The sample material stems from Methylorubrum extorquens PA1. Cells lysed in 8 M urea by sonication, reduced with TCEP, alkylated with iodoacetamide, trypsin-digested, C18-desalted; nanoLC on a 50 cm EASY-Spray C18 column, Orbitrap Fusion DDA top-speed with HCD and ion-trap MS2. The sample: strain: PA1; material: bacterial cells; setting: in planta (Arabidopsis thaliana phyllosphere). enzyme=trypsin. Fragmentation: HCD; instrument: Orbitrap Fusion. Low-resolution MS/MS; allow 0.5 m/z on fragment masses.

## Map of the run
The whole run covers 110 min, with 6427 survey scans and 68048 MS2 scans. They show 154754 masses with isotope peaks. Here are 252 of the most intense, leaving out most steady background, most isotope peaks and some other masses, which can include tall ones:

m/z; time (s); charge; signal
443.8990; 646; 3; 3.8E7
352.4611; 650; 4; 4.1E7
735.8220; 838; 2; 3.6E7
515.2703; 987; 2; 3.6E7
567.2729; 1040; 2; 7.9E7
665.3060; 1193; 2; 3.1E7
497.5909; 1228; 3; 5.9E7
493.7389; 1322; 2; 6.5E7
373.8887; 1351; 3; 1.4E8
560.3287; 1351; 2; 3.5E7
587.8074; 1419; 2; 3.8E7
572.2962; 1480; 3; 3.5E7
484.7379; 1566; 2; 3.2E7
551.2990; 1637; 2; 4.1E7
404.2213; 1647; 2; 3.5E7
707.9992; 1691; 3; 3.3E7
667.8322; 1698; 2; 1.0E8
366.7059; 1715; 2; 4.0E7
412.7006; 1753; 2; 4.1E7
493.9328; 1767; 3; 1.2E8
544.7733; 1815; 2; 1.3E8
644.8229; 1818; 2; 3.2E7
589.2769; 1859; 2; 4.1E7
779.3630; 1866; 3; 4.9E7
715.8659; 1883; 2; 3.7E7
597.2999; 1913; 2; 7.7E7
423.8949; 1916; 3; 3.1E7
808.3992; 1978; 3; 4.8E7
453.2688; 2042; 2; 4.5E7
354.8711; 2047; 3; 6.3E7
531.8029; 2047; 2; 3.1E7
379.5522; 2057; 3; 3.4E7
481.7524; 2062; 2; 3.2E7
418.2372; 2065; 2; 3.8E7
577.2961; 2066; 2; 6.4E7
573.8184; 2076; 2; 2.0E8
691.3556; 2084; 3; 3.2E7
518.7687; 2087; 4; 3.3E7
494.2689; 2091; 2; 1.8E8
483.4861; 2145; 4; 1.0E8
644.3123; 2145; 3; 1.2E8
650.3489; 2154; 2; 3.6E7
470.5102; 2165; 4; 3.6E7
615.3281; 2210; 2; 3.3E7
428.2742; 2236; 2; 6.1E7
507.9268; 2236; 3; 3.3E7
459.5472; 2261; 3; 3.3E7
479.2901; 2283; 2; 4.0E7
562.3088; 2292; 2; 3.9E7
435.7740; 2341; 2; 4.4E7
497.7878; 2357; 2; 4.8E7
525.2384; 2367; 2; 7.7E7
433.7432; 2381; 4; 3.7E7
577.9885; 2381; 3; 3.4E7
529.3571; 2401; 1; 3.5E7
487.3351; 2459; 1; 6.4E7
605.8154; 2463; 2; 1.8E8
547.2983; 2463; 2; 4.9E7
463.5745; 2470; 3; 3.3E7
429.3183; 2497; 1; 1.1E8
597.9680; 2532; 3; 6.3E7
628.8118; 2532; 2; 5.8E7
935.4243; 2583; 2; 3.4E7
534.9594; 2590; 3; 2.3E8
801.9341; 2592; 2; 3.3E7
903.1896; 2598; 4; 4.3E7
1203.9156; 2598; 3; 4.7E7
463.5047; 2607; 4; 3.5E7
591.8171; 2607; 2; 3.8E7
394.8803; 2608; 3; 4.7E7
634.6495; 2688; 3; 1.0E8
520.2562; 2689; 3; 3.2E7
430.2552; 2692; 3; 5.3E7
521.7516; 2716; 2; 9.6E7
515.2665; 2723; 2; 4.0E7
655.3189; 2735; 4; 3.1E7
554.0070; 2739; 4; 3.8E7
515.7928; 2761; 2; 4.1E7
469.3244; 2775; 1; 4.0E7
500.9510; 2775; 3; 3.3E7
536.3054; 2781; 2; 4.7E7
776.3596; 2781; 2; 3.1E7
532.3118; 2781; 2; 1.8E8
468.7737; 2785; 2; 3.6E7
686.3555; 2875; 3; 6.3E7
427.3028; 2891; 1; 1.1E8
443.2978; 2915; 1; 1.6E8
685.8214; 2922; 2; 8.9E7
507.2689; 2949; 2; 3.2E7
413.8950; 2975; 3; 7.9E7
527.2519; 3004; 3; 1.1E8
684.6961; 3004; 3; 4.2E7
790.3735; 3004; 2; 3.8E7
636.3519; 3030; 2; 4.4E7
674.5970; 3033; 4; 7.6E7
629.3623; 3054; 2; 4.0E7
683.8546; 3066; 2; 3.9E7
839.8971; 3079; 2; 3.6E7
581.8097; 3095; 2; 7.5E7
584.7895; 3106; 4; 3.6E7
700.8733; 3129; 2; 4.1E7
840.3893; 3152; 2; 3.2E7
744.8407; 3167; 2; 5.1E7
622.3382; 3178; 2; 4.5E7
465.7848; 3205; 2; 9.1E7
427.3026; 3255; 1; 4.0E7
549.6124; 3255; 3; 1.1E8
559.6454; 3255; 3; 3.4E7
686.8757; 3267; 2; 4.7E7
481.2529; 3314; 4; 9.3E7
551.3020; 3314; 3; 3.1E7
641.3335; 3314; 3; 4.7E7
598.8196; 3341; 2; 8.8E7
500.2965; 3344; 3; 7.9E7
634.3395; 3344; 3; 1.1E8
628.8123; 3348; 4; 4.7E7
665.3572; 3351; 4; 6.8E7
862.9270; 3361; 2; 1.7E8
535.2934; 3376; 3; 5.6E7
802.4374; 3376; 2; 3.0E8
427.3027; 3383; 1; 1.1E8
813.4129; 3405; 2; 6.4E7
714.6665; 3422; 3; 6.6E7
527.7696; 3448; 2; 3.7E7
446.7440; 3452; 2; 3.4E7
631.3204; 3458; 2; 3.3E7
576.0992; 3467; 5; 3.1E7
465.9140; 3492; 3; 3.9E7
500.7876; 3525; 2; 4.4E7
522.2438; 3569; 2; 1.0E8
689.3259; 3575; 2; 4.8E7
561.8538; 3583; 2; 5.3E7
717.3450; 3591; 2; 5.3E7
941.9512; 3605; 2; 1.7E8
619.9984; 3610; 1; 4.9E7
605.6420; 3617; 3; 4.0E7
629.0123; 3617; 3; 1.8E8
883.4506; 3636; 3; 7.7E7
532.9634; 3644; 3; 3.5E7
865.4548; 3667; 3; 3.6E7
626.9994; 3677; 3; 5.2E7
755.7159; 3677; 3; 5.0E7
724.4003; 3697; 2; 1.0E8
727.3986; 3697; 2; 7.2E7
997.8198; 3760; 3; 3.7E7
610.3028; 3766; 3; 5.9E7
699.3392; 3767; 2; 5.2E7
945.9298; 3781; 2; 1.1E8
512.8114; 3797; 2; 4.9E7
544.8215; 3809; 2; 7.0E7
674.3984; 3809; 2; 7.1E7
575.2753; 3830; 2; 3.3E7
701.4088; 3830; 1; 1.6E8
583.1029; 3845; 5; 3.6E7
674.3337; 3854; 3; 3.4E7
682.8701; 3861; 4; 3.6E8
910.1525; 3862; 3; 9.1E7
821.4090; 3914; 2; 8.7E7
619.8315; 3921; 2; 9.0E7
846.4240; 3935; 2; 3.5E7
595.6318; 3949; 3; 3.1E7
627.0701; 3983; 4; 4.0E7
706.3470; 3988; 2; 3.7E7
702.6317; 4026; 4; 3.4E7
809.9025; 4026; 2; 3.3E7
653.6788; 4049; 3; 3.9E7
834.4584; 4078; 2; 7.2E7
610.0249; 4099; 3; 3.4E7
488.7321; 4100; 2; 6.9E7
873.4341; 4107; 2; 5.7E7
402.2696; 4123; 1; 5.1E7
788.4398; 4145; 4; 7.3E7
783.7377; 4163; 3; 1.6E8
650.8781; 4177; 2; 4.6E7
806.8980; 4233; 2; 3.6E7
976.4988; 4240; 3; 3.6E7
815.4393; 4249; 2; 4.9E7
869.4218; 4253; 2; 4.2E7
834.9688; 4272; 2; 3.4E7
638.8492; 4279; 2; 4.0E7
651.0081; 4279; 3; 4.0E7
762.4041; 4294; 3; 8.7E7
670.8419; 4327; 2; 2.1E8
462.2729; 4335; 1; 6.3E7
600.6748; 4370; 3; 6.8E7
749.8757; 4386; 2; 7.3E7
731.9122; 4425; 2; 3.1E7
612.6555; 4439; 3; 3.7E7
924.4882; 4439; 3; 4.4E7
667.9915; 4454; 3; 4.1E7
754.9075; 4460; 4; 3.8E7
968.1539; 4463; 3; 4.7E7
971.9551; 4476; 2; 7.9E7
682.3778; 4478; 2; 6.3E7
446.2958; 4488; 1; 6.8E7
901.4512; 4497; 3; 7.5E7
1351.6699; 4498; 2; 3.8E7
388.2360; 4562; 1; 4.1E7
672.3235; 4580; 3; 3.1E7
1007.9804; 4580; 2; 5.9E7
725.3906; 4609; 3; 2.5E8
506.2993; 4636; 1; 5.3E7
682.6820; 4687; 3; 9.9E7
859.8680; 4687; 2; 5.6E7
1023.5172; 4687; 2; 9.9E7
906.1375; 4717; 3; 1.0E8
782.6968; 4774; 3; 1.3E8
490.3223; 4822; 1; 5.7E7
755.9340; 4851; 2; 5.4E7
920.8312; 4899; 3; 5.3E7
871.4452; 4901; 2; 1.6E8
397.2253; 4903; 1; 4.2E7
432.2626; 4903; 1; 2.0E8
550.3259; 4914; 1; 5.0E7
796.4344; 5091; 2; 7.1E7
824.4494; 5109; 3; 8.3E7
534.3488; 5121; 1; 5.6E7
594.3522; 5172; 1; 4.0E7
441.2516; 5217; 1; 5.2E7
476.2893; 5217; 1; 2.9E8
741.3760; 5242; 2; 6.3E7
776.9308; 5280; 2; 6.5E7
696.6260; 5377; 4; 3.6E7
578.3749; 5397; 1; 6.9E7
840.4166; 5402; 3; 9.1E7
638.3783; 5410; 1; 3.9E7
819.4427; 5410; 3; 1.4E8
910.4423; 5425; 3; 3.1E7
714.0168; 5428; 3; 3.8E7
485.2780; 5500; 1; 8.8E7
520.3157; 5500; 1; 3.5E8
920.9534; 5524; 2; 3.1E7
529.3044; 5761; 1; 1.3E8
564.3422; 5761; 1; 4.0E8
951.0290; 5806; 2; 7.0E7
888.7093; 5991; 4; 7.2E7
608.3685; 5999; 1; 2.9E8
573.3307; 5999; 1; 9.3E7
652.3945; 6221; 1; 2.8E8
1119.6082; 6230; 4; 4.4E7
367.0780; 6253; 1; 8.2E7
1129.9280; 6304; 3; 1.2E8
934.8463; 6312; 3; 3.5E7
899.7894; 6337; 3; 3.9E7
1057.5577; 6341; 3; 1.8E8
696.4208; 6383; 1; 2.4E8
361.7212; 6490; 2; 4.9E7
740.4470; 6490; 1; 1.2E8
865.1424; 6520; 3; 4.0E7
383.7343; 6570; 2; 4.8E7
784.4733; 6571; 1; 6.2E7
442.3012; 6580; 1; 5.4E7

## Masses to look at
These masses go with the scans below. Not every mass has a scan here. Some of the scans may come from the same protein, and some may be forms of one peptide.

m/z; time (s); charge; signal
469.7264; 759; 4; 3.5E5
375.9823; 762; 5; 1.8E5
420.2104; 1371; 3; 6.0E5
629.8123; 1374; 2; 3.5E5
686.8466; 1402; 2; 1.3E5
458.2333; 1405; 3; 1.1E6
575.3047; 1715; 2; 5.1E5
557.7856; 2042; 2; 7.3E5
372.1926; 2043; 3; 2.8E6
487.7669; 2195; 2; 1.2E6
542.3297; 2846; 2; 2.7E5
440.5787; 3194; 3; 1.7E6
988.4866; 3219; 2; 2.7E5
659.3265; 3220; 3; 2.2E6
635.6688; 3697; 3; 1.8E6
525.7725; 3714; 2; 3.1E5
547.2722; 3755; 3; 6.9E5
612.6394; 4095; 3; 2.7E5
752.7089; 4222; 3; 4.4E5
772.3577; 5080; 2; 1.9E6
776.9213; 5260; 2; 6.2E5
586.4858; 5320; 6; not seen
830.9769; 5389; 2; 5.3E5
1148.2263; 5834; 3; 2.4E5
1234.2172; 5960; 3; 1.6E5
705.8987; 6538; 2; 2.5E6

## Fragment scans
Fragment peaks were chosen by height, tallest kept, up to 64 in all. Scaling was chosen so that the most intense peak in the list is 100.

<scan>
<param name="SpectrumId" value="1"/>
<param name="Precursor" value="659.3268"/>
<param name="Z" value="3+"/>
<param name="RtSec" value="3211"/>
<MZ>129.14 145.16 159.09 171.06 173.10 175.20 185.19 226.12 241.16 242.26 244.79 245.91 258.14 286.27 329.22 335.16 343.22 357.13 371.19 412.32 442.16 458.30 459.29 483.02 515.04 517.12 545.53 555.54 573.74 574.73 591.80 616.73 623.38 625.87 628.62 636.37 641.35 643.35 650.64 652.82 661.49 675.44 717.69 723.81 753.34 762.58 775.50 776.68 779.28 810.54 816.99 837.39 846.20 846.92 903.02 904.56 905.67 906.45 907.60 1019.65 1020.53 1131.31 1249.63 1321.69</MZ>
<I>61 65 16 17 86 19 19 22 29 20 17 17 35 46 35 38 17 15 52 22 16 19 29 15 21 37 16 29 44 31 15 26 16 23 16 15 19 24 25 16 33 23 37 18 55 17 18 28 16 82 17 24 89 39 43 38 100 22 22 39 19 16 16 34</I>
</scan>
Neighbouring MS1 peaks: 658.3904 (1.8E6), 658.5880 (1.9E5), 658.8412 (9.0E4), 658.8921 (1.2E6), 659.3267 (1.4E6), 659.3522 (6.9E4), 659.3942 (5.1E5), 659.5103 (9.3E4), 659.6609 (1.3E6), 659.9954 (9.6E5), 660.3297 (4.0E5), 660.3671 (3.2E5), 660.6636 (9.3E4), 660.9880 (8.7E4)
Fragment matches: 129.14 is y1-H2O; 145.16 is a2; 173.10 is b2; 258.14 is a3; 286.27 is b3; 335.16 is y3; 357.13 is b4; 675.44 is y6; 717.69 is y14^2+; 753.34 is y15^2+; 762.58 is y7; 810.54 is y16^2+; 846.20 is y17^2+; 1019.65 is y10; 1020.53 is y10 M+1; 1249.63 is y12
Suggested sequence: TAIADAIAETGAESPKDMGK - 0.99

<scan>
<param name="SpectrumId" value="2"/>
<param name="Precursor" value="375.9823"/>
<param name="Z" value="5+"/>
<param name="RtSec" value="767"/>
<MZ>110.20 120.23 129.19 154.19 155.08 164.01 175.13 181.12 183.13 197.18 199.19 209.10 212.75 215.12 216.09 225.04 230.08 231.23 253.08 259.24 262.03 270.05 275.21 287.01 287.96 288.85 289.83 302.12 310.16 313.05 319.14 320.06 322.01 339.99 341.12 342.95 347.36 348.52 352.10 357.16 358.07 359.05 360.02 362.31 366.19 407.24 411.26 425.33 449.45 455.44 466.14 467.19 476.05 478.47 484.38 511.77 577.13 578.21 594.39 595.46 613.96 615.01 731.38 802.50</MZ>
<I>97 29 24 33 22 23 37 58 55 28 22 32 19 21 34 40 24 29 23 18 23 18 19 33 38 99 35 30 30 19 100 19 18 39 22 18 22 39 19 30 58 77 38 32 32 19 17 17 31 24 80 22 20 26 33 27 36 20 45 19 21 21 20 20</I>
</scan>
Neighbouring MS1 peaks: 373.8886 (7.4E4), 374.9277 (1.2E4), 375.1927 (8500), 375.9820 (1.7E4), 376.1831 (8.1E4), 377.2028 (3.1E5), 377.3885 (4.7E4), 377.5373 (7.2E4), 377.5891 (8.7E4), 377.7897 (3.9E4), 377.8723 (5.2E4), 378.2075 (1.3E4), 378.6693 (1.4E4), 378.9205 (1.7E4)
Fragment matches: 110.20 is H immonium; 175.13 is y1; 216.09 is b2; 262.03 is y2; 302.12 is y8^3+ or y3-NH3; 313.05 is b3; 319.14 is y3; 359.05 is b10^3+; 366.19 is y6^2+; 466.14 is y4; 467.19 is y4 M+1; 484.38 is y13^3+; 594.39 is y5; 595.46 is y5 M+1; 613.96 is y11^2+; 731.38 is y6; 802.50 is y7
Suggested sequence: SQPLSHDAHTAHQFGSR - 0.99

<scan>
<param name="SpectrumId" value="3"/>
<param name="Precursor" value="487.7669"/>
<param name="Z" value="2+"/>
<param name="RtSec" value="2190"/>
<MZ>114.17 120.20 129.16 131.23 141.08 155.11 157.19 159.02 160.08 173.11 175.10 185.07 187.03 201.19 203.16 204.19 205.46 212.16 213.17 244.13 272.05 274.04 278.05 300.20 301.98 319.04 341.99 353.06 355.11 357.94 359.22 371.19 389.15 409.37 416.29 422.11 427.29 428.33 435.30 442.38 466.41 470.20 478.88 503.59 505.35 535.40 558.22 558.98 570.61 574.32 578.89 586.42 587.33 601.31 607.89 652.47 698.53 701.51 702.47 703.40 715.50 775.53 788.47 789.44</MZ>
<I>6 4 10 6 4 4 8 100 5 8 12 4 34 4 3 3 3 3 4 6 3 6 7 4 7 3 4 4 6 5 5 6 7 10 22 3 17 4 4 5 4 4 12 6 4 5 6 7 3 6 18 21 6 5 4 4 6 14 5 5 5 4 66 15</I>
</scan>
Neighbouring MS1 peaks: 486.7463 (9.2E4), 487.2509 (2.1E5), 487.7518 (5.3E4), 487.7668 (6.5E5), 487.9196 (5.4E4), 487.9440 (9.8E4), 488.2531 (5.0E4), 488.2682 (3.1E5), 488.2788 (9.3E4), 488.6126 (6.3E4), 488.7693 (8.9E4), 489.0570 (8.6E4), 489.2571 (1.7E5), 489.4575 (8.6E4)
Fragment matches: 159.02 is a2; 175.10 is y1; 187.03 is b2; 274.04 is b3; 359.22 is y3; 371.19 is b4-H2O; 389.15 is b4; 416.29 is y4; 478.88 is p-H2O^2+; 586.42 is y6; 587.33 is y6 M+1; 701.51 is y7; 702.47 is y7 M+1; 788.47 is y8; 789.44 is y8 M+1
Suggested sequence: SVSDVAGAIR - 0.99

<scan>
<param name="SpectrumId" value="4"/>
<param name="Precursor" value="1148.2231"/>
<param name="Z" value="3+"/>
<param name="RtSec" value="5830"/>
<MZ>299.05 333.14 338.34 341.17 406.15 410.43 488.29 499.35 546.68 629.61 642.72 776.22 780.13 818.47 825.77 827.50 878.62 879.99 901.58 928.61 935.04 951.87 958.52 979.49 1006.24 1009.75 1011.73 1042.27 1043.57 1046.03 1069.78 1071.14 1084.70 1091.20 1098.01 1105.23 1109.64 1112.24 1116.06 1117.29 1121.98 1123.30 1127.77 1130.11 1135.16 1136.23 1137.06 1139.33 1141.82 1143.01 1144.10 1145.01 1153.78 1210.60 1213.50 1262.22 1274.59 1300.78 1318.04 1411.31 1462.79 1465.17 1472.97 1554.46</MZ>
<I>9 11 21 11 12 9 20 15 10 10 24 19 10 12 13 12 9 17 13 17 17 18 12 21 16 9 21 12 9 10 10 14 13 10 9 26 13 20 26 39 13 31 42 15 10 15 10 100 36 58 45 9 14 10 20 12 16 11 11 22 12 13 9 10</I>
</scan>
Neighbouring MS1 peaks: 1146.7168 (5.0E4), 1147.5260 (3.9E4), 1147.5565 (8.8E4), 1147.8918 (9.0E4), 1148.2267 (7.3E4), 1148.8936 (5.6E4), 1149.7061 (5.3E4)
Fragment matches: nothing assigned
Suggested sequence: none found

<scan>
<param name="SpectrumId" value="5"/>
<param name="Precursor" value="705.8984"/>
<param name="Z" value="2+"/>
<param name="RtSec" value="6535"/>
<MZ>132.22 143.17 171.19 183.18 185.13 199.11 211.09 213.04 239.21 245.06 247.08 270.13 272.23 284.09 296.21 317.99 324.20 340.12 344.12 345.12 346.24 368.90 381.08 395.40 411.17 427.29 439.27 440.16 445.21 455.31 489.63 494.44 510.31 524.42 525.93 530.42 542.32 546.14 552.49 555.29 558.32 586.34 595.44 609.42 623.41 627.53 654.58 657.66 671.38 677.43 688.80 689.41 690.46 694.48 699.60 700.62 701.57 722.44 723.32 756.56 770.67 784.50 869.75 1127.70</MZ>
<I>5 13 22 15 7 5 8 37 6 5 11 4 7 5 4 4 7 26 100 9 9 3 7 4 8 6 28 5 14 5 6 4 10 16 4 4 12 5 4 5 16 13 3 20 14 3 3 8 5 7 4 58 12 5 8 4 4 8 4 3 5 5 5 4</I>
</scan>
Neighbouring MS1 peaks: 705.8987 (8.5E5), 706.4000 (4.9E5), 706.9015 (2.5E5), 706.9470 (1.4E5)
Fragment matches: 132.22 is y1; 143.17 is a2; 171.19 is b2; 247.08 is y2; 284.09 is b3; 344.12 is y3; 427.29 is y4-H2O; 445.21 is y4; 494.44 is b5; 542.32 is y5; 595.44 is a6; 623.41 is b6; 671.38 is y6-H2O; 689.41 is y6; 690.46 is y6 M+1; 694.48 is a7; 722.44 is b7; 723.32 is b7 M+1; 1127.70 is y10
Suggested sequence: AVLPIEVFPTPDL - 0.99

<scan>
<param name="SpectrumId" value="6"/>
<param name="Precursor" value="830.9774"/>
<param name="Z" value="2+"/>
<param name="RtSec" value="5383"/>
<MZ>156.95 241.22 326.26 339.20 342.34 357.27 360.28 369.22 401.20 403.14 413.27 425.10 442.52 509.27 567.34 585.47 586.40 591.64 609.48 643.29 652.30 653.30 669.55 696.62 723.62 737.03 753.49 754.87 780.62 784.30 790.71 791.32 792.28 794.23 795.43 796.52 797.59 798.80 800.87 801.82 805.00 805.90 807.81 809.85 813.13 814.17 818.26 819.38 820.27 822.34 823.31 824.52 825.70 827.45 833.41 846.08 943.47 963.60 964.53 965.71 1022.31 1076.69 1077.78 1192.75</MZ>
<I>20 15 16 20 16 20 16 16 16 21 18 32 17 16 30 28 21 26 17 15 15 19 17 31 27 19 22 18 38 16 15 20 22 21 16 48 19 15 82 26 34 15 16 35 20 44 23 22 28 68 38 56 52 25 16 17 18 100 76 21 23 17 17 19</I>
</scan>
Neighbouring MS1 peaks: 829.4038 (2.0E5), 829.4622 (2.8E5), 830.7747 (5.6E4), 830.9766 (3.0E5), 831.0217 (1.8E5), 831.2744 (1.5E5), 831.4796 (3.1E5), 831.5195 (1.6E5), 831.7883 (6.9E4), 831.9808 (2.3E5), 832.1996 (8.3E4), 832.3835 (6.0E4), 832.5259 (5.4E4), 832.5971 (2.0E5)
Fragment matches: 339.20 is b4-H2O; 357.27 is b4; 403.14 is y3; 442.52 is a5; 567.34 is b6-H2O; 585.47 is b6; 653.30 is y12^2+; 696.62 is y6; 753.49 is y7; 822.34 is p-H2O^2+; 963.60 is y9; 964.53 is y9 M+1; 1076.69 is y10
Suggested sequence: LATALDLPLGPPVPMR - 0.90

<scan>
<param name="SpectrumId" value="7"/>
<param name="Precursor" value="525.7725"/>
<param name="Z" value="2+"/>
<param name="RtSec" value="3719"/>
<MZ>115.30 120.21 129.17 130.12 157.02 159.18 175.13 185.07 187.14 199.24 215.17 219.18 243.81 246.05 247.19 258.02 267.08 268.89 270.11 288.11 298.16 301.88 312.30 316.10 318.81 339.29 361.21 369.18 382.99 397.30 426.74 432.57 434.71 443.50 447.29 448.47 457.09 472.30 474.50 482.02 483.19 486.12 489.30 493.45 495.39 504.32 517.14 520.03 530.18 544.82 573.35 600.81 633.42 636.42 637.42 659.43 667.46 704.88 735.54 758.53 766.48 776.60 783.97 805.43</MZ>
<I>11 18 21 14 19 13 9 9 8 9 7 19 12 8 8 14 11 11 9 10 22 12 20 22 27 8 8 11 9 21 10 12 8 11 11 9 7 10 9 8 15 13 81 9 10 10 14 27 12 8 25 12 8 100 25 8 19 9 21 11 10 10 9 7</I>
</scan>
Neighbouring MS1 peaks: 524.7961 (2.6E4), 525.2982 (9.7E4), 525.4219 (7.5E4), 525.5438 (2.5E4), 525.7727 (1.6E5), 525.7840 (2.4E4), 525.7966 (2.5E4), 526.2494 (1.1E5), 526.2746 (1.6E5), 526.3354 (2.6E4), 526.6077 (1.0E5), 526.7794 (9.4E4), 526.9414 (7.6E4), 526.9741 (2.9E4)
Fragment matches: 120.21 is F immonium; 159.18 is W immonium; 175.13 is y1; 288.11 is a2; 298.16 is b2-H2O; 316.10 is b2; 397.30 is b3-H2O; 489.30 is y5; 636.42 is y6; 637.42 is y6 M+1; 659.43 is b6-NH3; 735.54 is y7
Suggested sequence: EWVFGGVTR - 0.99

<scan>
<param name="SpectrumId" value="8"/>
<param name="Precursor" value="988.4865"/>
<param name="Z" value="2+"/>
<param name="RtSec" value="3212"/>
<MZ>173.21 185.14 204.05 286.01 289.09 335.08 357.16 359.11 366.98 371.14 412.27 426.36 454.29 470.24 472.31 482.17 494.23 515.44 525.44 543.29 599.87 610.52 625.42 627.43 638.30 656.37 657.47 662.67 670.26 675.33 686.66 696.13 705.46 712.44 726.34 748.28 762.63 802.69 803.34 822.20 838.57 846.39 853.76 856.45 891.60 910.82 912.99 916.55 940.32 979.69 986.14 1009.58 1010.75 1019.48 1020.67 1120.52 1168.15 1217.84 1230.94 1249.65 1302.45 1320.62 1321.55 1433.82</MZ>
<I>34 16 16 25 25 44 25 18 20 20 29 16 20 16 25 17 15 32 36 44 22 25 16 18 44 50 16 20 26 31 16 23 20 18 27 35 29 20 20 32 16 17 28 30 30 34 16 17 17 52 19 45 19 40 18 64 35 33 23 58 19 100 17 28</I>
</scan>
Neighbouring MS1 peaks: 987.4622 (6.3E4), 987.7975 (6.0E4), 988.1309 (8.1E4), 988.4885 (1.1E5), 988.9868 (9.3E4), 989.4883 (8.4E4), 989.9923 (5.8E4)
The same neutral mass as scan 1, in a different charge state and at about the same time. The peaks in common include scan 1's b2, b4, y3, y6, y10, y12 and y17^2+.
Fragment matches: 173.21 is b2; 204.05 is y2; 335.08 is y3; 357.16 is b4; 454.29 is b5-H2O; 472.31 is b5; 543.29 is b6; 625.42 is y12^2+; 638.30 is b7-H2O; 656.37 is b7; 657.47 is b7 M+1; 675.33 is y6; 838.57 is b9-H2O; 846.39 is y17^2+; 856.45 is b9; 891.60 is y8; 979.69 is p-H2O^2+; 1019.48 is y10; 1020.67 is y10 M+1; 1120.52 is y11; 1249.65 is y12; 1320.62 is y13; 1321.55 is y13 M+1; 1433.82 is y14
Suggested sequence: TAIADAIAETGAESPKDMGK - 0.99

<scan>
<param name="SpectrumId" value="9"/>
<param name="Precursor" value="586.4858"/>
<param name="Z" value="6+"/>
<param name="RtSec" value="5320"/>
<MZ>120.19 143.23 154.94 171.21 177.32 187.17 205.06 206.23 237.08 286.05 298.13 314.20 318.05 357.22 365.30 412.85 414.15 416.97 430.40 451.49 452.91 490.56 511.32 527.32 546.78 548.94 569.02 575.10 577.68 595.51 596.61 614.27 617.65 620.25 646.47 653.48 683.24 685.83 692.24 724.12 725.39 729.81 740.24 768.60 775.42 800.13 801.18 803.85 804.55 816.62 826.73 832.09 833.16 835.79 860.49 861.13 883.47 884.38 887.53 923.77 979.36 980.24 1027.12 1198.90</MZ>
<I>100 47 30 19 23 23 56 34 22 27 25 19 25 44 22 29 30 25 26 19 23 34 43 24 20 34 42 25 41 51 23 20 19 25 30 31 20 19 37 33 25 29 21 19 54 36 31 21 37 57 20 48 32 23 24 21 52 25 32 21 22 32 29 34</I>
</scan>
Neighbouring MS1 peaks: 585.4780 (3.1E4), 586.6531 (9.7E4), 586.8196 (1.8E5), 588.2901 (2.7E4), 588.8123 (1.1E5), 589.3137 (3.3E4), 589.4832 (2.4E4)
Fragment matches: 120.19 is F immonium; 187.17 is b2-H2O; 205.06 is b2; 298.13 is y5^2+; 318.05 is b3; 490.56 is y8^2+; 511.32 is b10^2+; 546.78 is y9^2+; 595.51 is y5; 596.61 is y5 M+1; 653.48 is y16^3+; 740.24 is y12^2+; 803.85 is y13^2+; 832.09 is y21^3+; 860.49 is y14^2+; 883.47 is y23^3+ or b24^3+; 979.36 is y8 or y16^2+; 1198.90 is y20^2+
Suggested sequence: FGLVDVVHPGPPLLDTHLQAWELLRDPSHVR - 0.99

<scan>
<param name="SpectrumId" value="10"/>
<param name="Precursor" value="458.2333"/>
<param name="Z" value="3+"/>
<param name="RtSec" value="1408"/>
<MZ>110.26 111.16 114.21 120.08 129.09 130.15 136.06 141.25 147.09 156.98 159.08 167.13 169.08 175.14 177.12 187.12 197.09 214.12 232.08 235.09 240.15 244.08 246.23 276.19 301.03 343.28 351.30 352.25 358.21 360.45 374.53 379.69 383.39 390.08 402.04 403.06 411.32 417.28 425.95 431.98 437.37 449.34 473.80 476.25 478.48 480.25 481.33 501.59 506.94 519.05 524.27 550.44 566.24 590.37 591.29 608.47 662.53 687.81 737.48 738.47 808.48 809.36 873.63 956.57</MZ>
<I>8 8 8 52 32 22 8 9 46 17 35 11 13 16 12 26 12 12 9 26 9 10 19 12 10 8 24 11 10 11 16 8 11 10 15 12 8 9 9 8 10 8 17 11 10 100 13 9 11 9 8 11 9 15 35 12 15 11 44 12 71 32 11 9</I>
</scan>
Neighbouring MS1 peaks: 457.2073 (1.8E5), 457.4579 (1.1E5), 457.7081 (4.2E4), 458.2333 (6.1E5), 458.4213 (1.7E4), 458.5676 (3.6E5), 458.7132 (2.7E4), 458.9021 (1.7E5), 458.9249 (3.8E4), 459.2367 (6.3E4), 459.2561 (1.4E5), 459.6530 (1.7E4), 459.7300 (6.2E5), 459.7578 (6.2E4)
Fragment matches: 120.08 is F immonium; 129.09 is y1-H2O; 147.09 is y1; 159.08 is a2; 169.08 is b2-H2O; 187.12 is b2; 246.23 is y2; 383.39 is b8^2+ or y3; 478.48 is y8^2+; 480.25 is y4; 481.33 is y4 M+1; 506.94 is y9^2+; 550.44 is y10^2+; 590.37 is y5-H2O; 608.47 is y5; 737.48 is y6; 738.47 is y6 M+1; 808.48 is y7; 809.36 is y7 M+1
Suggested sequence: VSSSGFAEQPHVK - 0.99

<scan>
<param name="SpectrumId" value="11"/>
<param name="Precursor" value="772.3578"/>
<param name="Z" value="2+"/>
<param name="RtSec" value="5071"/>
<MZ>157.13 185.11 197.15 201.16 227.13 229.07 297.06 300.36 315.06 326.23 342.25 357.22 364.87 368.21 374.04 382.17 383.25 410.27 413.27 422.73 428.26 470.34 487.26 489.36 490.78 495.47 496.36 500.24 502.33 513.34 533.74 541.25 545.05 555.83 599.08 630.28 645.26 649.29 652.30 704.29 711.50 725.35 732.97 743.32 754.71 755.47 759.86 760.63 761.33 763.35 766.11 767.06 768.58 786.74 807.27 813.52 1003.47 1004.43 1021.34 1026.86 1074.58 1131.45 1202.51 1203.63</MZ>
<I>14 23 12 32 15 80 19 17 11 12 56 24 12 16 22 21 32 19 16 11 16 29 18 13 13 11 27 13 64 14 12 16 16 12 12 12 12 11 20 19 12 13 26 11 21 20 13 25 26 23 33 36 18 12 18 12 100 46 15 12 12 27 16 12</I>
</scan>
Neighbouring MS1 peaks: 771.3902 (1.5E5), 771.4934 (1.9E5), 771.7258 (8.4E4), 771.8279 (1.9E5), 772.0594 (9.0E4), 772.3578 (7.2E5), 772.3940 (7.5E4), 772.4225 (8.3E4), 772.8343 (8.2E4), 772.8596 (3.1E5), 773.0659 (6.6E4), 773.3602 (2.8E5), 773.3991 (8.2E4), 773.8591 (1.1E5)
Fragment matches: 201.16 is a2; 229.07 is b2; 342.25 is b3; 374.04 is y3; 413.27 is b4; 470.34 is b5; 487.26 is y4; 502.33 is y8^2+; 513.34 is a6; 541.25 is b6; 763.35 is p-H2O^2+; 807.27 is y6; 1003.47 is y8; 1004.43 is y8 M+1; 1074.58 is y9; 1131.45 is y10; 1202.51 is y11; 1203.63 is y11 M+1
Suggested sequence: DLLAGAPVC[Carbamidomethyl]C[Carbamidomethyl]LMSH - 0.99

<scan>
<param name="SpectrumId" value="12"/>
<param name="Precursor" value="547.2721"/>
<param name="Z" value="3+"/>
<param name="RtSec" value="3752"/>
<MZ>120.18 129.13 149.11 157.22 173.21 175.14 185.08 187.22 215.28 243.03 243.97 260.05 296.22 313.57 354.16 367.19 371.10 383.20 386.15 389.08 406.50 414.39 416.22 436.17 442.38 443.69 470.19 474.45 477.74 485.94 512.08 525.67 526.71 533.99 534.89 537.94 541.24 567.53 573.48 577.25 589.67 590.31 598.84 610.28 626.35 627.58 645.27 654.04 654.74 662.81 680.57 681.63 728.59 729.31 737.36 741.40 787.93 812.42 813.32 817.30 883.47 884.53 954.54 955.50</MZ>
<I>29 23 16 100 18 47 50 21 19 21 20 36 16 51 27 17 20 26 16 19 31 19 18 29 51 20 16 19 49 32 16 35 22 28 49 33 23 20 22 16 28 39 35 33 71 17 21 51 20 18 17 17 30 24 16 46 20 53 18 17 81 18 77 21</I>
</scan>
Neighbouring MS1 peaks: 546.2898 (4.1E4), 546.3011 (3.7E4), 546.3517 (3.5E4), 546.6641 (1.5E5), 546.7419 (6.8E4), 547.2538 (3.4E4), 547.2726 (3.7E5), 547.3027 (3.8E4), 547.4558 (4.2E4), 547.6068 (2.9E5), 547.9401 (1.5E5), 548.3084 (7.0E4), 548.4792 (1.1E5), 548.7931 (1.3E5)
Fragment matches: 157.22 is a2; 175.14 is y1; 185.08 is b2; 383.20 is y3; 442.38 is y8^2+; 477.74 is y9^2+; 485.94 is y13^3+; 598.84 is y11^2+; 626.35 is y5; 662.81 is y12^2+; 728.59 is y13^2+; 741.40 is y6; 812.42 is y7; 813.32 is y7 M+1; 883.47 is y8; 884.53 is y8 M+1; 954.54 is y9; 955.50 is y9 M+1
Suggested sequence: ALMQELAAADGWHAR - 0.99

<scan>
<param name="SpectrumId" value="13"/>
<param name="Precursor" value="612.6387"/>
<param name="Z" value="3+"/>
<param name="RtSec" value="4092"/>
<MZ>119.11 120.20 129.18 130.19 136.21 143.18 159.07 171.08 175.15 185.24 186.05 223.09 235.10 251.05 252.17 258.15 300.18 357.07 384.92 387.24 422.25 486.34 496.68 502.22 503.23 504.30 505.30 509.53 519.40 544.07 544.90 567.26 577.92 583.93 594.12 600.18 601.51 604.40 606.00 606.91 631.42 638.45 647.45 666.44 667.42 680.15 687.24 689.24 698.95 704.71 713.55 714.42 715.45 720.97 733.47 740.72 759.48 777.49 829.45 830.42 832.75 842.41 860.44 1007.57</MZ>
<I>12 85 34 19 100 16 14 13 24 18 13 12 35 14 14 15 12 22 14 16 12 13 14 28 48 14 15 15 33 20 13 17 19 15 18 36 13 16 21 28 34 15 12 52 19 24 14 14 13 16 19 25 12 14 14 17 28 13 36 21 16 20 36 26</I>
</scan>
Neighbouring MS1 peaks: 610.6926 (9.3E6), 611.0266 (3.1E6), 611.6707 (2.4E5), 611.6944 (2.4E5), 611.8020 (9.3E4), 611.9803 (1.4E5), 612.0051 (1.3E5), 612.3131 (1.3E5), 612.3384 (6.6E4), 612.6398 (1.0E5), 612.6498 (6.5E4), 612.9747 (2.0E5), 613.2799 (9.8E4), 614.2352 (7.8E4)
Fragment matches: 120.20 is F immonium; 136.21 is Y immonium; 175.15 is y1; 387.24 is y3 or b4-H2O; 502.22 is y4 or b5-NH3; 519.40 is b5; 606.91 is p-H2O^3+; 631.42 is y5; 666.44 is b6; 667.42 is b6 M+1; 759.48 is y6; 829.45 is b7; 830.42 is b7 M+1; 860.44 is y7; 1007.57 is y8
Suggested sequence: HIGPNFYFTQEDVLR - 0.95

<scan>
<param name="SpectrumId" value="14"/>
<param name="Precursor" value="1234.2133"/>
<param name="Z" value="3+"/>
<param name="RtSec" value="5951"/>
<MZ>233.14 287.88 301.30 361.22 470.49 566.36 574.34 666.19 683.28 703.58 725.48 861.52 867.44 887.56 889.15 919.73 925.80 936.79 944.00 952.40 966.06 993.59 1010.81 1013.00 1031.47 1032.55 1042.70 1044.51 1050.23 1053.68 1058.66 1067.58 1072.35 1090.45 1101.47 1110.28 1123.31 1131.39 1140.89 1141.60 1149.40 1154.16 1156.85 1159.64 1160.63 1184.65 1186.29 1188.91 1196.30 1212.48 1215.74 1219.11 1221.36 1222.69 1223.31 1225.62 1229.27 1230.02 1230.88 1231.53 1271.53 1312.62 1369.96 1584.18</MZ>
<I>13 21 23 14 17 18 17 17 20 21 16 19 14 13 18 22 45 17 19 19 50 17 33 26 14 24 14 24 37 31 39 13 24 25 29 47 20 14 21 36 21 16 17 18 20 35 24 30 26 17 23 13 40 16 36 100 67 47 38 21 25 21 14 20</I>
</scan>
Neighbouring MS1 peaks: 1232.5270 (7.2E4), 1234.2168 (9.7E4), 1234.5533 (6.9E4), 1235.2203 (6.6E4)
Fragment matches: nothing assigned
Suggested sequence: no peptide assigned

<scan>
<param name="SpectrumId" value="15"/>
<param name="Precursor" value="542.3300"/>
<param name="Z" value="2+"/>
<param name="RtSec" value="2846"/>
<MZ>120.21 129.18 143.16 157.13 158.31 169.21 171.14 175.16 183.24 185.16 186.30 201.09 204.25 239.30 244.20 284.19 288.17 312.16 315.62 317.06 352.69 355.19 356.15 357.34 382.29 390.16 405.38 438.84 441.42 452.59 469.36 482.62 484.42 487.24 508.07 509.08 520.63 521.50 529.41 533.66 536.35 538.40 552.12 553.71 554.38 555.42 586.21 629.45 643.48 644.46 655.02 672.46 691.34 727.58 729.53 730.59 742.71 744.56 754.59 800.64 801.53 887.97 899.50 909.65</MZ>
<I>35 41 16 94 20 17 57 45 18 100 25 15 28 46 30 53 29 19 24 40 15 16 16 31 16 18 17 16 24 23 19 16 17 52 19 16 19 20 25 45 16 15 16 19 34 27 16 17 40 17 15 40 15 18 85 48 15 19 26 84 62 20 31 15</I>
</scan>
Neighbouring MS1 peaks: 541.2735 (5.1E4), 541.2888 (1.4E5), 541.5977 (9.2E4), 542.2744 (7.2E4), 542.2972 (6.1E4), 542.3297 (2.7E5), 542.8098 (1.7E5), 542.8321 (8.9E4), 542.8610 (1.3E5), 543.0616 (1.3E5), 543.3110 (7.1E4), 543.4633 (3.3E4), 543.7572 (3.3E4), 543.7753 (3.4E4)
Fragment matches: 129.18 is y1-H2O; 157.13 is a2; 185.16 is b2; 204.25 is y2; 284.19 is b3; 317.06 is y3; 355.19 is b4; 469.36 is y5-H2O; 487.24 is y5; 533.66 is p-H2O^2+; 672.46 is y7; 729.53 is y8; 730.59 is y8 M+1; 800.64 is y9; 899.50 is y10
Suggested sequence: ALVAGANGIIGK - 0.99

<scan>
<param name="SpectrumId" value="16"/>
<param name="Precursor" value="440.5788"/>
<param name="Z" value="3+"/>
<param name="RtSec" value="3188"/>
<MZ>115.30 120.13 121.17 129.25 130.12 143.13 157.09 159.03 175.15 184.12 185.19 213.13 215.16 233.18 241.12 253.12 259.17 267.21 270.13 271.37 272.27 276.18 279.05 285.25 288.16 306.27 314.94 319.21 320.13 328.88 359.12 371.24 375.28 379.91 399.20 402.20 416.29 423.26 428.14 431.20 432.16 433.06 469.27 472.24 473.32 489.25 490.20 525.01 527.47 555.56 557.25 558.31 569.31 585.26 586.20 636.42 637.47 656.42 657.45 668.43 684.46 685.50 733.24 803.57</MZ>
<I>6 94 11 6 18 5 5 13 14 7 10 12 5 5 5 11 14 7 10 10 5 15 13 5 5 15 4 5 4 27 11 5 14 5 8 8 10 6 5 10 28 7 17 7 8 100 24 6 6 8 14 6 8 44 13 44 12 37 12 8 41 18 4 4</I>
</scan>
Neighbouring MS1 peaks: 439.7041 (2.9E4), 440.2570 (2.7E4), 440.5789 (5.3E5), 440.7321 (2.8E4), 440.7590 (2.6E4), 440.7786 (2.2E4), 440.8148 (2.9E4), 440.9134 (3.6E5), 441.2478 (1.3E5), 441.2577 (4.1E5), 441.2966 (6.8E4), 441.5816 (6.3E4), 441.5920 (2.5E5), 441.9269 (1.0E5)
Compared with scan 7, this peptide measures about 269.18 Da heavier. Shared peaks include scan 7's y1, y5 and y6. Shifted by that mass: that scan's b2 to 585.26 (b4 here).
Fragment matches: 120.13 is F immonium; 157.09 is y1-H2O; 159.03 is W immonium; 175.15 is y1; 253.12 is b2-NH3; 259.17 is y2-NH3; 270.13 is b2; 276.18 is y2; 371.24 is a3; 375.28 is y3; 399.20 is b3; 416.29 is b6^2+; 432.16 is y4; 433.06 is y4 M+1; 473.32 is b8^2+; 489.25 is y5; 490.20 is y5 M+1; 585.26 is b4; 586.20 is b4 M+1; 636.42 is y6; 637.47 is y6 M+1; 684.46 is b5; 685.50 is b5 M+1
Suggested sequence: LREWVFGGVTR - 0.99

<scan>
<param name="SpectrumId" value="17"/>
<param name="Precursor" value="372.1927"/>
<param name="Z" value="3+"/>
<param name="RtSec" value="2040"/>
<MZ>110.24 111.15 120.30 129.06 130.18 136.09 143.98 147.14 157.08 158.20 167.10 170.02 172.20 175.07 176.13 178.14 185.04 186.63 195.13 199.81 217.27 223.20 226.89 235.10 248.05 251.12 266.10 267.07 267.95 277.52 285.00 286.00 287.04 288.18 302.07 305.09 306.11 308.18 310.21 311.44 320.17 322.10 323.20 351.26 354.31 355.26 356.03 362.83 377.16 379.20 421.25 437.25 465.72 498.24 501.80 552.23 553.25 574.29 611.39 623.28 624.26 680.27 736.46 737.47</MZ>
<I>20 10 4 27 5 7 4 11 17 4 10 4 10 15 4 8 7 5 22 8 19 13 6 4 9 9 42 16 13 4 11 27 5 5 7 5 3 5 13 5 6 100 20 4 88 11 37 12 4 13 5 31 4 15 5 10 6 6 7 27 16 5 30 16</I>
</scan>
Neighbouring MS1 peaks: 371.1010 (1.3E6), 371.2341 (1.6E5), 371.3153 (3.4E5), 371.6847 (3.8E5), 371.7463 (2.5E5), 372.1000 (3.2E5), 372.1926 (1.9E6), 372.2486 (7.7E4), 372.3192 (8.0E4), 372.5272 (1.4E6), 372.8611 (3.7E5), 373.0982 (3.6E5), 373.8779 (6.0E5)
Fragment matches: 157.08 is a2 or y1-H2O; 167.10 is b2-H2O; 175.07 is y1; 185.04 is b2; 322.10 is y2; 351.26 is a4; 379.20 is b4; 437.25 is y3; 465.72 is y8^2+; 552.23 is y4; 623.28 is y5; 736.46 is y6; 737.47 is y6 M+1
Suggested sequence: LAGHLADDFR - 0.99

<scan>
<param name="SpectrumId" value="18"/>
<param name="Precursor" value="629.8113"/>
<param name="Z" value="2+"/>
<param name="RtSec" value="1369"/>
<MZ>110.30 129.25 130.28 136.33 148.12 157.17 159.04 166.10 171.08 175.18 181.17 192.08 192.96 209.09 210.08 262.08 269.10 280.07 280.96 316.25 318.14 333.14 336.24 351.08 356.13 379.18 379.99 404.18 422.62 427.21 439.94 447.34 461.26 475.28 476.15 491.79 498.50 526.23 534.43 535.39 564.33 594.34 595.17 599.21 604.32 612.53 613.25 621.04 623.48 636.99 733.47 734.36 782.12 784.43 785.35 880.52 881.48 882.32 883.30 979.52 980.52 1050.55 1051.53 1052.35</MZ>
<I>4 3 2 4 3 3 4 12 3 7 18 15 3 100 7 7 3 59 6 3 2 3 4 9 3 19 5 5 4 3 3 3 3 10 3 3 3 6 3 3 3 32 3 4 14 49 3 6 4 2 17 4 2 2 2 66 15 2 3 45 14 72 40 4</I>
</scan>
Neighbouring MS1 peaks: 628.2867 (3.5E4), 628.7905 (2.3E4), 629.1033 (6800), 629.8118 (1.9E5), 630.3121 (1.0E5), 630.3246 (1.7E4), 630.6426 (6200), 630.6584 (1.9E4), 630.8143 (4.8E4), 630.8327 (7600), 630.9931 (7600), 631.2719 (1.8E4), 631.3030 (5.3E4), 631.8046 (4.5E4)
Fragment matches: 157.17 is y1-H2O; 175.18 is y1; 181.17 is a2; 192.08 is b2-NH3; 209.09 is b2; 262.08 is b3-H2O; 280.07 is b3; 316.25 is y3-NH3; 333.14 is y3; 351.08 is a4; 379.18 is b4; 379.99 is b4 M+1; 404.18 is y4; 475.28 is y5; 476.15 is y5 M+1; 526.23 is b5; 594.34 is y11^2+; 604.32 is y6; 733.47 is y7; 734.36 is y7 M+1; 784.43 is b7; 880.52 is y8; 881.48 is y8 M+1; 979.52 is y9; 980.52 is y9 M+1; 1050.55 is y10; 1051.53 is y10 M+1
Suggested sequence: AHAVFEEAAGTR - 0.99

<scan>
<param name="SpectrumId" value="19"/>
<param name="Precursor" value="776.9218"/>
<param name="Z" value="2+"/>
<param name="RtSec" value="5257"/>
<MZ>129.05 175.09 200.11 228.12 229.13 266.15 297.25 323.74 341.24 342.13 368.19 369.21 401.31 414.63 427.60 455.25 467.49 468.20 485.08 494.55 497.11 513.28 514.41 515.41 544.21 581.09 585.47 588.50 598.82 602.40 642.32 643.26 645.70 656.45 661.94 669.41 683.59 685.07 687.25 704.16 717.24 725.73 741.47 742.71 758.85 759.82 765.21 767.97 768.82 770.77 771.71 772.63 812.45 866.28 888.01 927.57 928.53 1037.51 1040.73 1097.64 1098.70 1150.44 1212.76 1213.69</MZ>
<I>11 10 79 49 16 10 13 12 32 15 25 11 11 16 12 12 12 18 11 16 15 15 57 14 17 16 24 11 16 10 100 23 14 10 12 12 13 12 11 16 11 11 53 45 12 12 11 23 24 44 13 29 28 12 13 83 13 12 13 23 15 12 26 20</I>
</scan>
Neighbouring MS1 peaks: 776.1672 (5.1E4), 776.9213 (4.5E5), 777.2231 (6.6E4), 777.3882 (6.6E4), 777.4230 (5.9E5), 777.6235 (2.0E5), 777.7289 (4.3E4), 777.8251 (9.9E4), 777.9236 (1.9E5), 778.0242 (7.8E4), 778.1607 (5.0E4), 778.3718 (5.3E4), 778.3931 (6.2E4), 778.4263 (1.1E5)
Fragment matches: 175.09 is y1; 200.11 is a2; 228.12 is b2; 341.24 is b3; 513.28 is b5; 514.41 is y4; 515.41 is y4 M+1; 585.47 is y5; 642.32 is y6; 643.26 is y6 M+1; 741.47 is y7; 767.97 is p-H2O^2+; 812.45 is y8 or b8; 927.57 is y9; 928.53 is y9 M+1; 1040.73 is y10; 1097.64 is y11; 1098.70 is y11 M+1; 1212.76 is y12; 1213.69 is y12 M+1
Suggested sequence: NLLDGLDAVGAPLER - 0.99

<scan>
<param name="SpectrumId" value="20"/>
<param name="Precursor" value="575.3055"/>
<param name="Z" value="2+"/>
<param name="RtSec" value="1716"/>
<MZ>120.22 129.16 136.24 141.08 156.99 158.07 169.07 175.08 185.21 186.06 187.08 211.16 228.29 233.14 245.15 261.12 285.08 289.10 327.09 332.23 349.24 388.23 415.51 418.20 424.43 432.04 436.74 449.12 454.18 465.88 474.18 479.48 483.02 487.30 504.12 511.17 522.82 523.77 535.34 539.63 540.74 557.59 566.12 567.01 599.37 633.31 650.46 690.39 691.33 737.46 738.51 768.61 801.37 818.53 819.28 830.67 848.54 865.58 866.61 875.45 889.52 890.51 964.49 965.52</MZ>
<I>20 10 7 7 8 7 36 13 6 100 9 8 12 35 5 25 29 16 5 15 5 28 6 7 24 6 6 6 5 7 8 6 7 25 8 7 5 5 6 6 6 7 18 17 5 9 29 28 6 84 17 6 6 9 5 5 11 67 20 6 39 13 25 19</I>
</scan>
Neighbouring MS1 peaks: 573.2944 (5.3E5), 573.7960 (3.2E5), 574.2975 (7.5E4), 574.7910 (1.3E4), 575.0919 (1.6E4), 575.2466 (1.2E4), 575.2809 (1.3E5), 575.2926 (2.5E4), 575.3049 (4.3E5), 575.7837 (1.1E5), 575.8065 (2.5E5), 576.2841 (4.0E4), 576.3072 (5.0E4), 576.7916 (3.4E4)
Fragment matches: 169.07 is b2-NH3; 175.08 is y1; 186.06 is b2; 285.08 is b3; 289.10 is y2; 388.23 is y3; 424.43 is y7-H2O^2+; 487.30 is y4; 566.12 is p-H2O^2+; 633.31 is y5-NH3; 650.46 is y5; 737.46 is y6; 738.51 is y6 M+1; 865.58 is y7; 866.61 is y7 M+1; 964.49 is y8; 965.52 is y8 M+1
Suggested sequence: GQVQSYVVNR - 0.99

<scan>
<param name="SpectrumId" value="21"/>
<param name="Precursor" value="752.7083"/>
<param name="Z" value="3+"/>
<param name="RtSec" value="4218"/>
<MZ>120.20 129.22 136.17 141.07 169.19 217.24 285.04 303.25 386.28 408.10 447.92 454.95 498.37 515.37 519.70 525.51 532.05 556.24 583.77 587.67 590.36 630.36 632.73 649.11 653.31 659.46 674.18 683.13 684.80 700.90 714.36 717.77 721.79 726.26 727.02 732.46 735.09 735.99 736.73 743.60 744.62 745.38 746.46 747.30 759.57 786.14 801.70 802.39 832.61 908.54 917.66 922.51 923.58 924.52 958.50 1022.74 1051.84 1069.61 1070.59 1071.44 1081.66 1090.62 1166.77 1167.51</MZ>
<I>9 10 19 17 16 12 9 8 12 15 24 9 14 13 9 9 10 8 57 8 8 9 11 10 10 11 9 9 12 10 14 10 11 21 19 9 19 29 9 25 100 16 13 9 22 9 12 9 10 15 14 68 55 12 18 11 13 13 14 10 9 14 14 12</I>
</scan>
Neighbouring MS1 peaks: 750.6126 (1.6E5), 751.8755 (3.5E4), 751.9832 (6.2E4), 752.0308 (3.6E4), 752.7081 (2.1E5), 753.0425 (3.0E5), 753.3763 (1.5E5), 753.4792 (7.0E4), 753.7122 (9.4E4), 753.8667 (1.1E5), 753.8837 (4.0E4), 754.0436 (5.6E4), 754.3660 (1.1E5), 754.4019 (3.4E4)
Fragment matches: 120.20 is F immonium; 136.17 is Y immonium; 386.28 is y3; 498.37 is y4-NH3; 515.37 is y4; 556.24 is b5; 583.77 is y9^2+; 630.36 is y5; 717.77 is y12^2+; 759.57 is y6; 922.51 is y7; 1069.61 is y8; 1090.62 is b11; 1166.77 is y9
Suggested sequence: VYGVHLGPVPAPFYEDENPR - 0.99

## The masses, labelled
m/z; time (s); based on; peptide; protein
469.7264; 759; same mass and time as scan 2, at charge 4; SQPLSHDAHTAHQFGSR; Methyltransferase type 11 (B7KVP6)
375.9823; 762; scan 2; SQPLSHDAHTAHQFGSR; Methyltransferase type 11 (B7KVP6)
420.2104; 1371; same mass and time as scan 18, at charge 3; AHAVFEEAAGTR; Universal stress protein (A0AAX3WF04)
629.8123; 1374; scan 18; AHAVFEEAAGTR; Universal stress protein (A0AAX3WF04)
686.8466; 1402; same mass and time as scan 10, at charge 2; VSSSGFAEQPHVK; Uncharacterized protein (A0AAX3WG69)
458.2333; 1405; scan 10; VSSSGFAEQPHVK; Uncharacterized protein (A0AAX3WG69)
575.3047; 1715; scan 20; GQVQSYVVNR; Uncharacterized protein (A0AAX3WG69)
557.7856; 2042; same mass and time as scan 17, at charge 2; LAGHLADDFR; Universal stress protein (A0AAX3WF04)
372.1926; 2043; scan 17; LAGHLADDFR; Universal stress protein (A0AAX3WF04)
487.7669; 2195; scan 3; SVSDVAGAIR; Uncharacterized protein (A0AAX3WG69)
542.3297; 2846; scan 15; ALVAGANGIIGK; PRISE-like Rossmann-fold domain-containing protein (A0A1P8QJS8)
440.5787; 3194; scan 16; LREWVFGGVTR; Universal stress protein (A0AAX3WF04)
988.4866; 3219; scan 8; TAIADAIAETGAESPKDMGK; Glutamyl-tRNA amidotransferase (A0A1S1P4J9)
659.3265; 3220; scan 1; TAIADAIAETGAESPKDMGK; Glutamyl-tRNA amidotransferase (A0A1S1P4J9)
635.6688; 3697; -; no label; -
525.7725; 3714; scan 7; EWVFGGVTR; Universal stress protein (A0AAX3WF04)
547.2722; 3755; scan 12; ALMQELAAADGWHAR; PRISE-like Rossmann-fold domain-containing protein (A0A1P8QJS8)
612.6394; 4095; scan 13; HIGPNFYFTQEDVLR; PRISE-like Rossmann-fold domain-containing protein (A0A1P8QJS8)
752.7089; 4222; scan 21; VYGVHLGPVPAPFYEDENPR; PRISE-like Rossmann-fold domain-containing protein (A0A1P8QJS8)
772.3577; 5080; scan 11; DLLAGAPVC[Carbamidomethyl]C[Carbamidomethyl]LMSH; Universal stress protein (A0AAX3WF04)
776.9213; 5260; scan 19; NLLDGLDAVGAPLER; PRISE-like Rossmann-fold domain-containing protein (A0A1P8QJS8)
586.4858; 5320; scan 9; FGLVDVVHPGPPLLDTHLQAWELLRDPSHVR; Methyltransferase type 11 (B7KVP6)
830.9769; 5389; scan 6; LATALDLPLGPPVPMR; PRISE-like Rossmann-fold domain-containing protein (A0A1P8QJS8)
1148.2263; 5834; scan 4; no label; -
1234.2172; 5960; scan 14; no label; -
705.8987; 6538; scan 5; AVLPIEVFPTPDL; Uncharacterized protein (A0AAX3WG69)

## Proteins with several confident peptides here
- Scans 2 and 9: 2 peptides of Methyltransferase type 11 (Mchl_5219, B7KVP6, Methylorubrum extorquens). These scans cover residues 2-18 and 143-173 of its 259 residues.
- Scans 3, 5, 10 and 20: 4 peptides of Uncharacterized protein (KEC54_02605, A0AAX3WG69, Methylorubrum extorquens). These scans cover residues 39-48, 55-77 and 145-157 of its 157 residues.
- Scans 6, 12, 13, 15, 19 and 21: 6 peptides of PRISE-like Rossmann-fold domain-containing protein (TK0001_5038, A0A1P8QJS8, Methylorubrum extorquens). These scans cover residues 7-33, 93-107, 116-150 and 253-268 of its 350 residues.
- Scans 7, 11, 16, 17 and 18: 5 peptides of Universal stress protein (KEC54_19240, A0AAX3WF04, Methylorubrum extorquens). These scans cover residues 22-31, 73-84 and 246-270 of its 270 residues.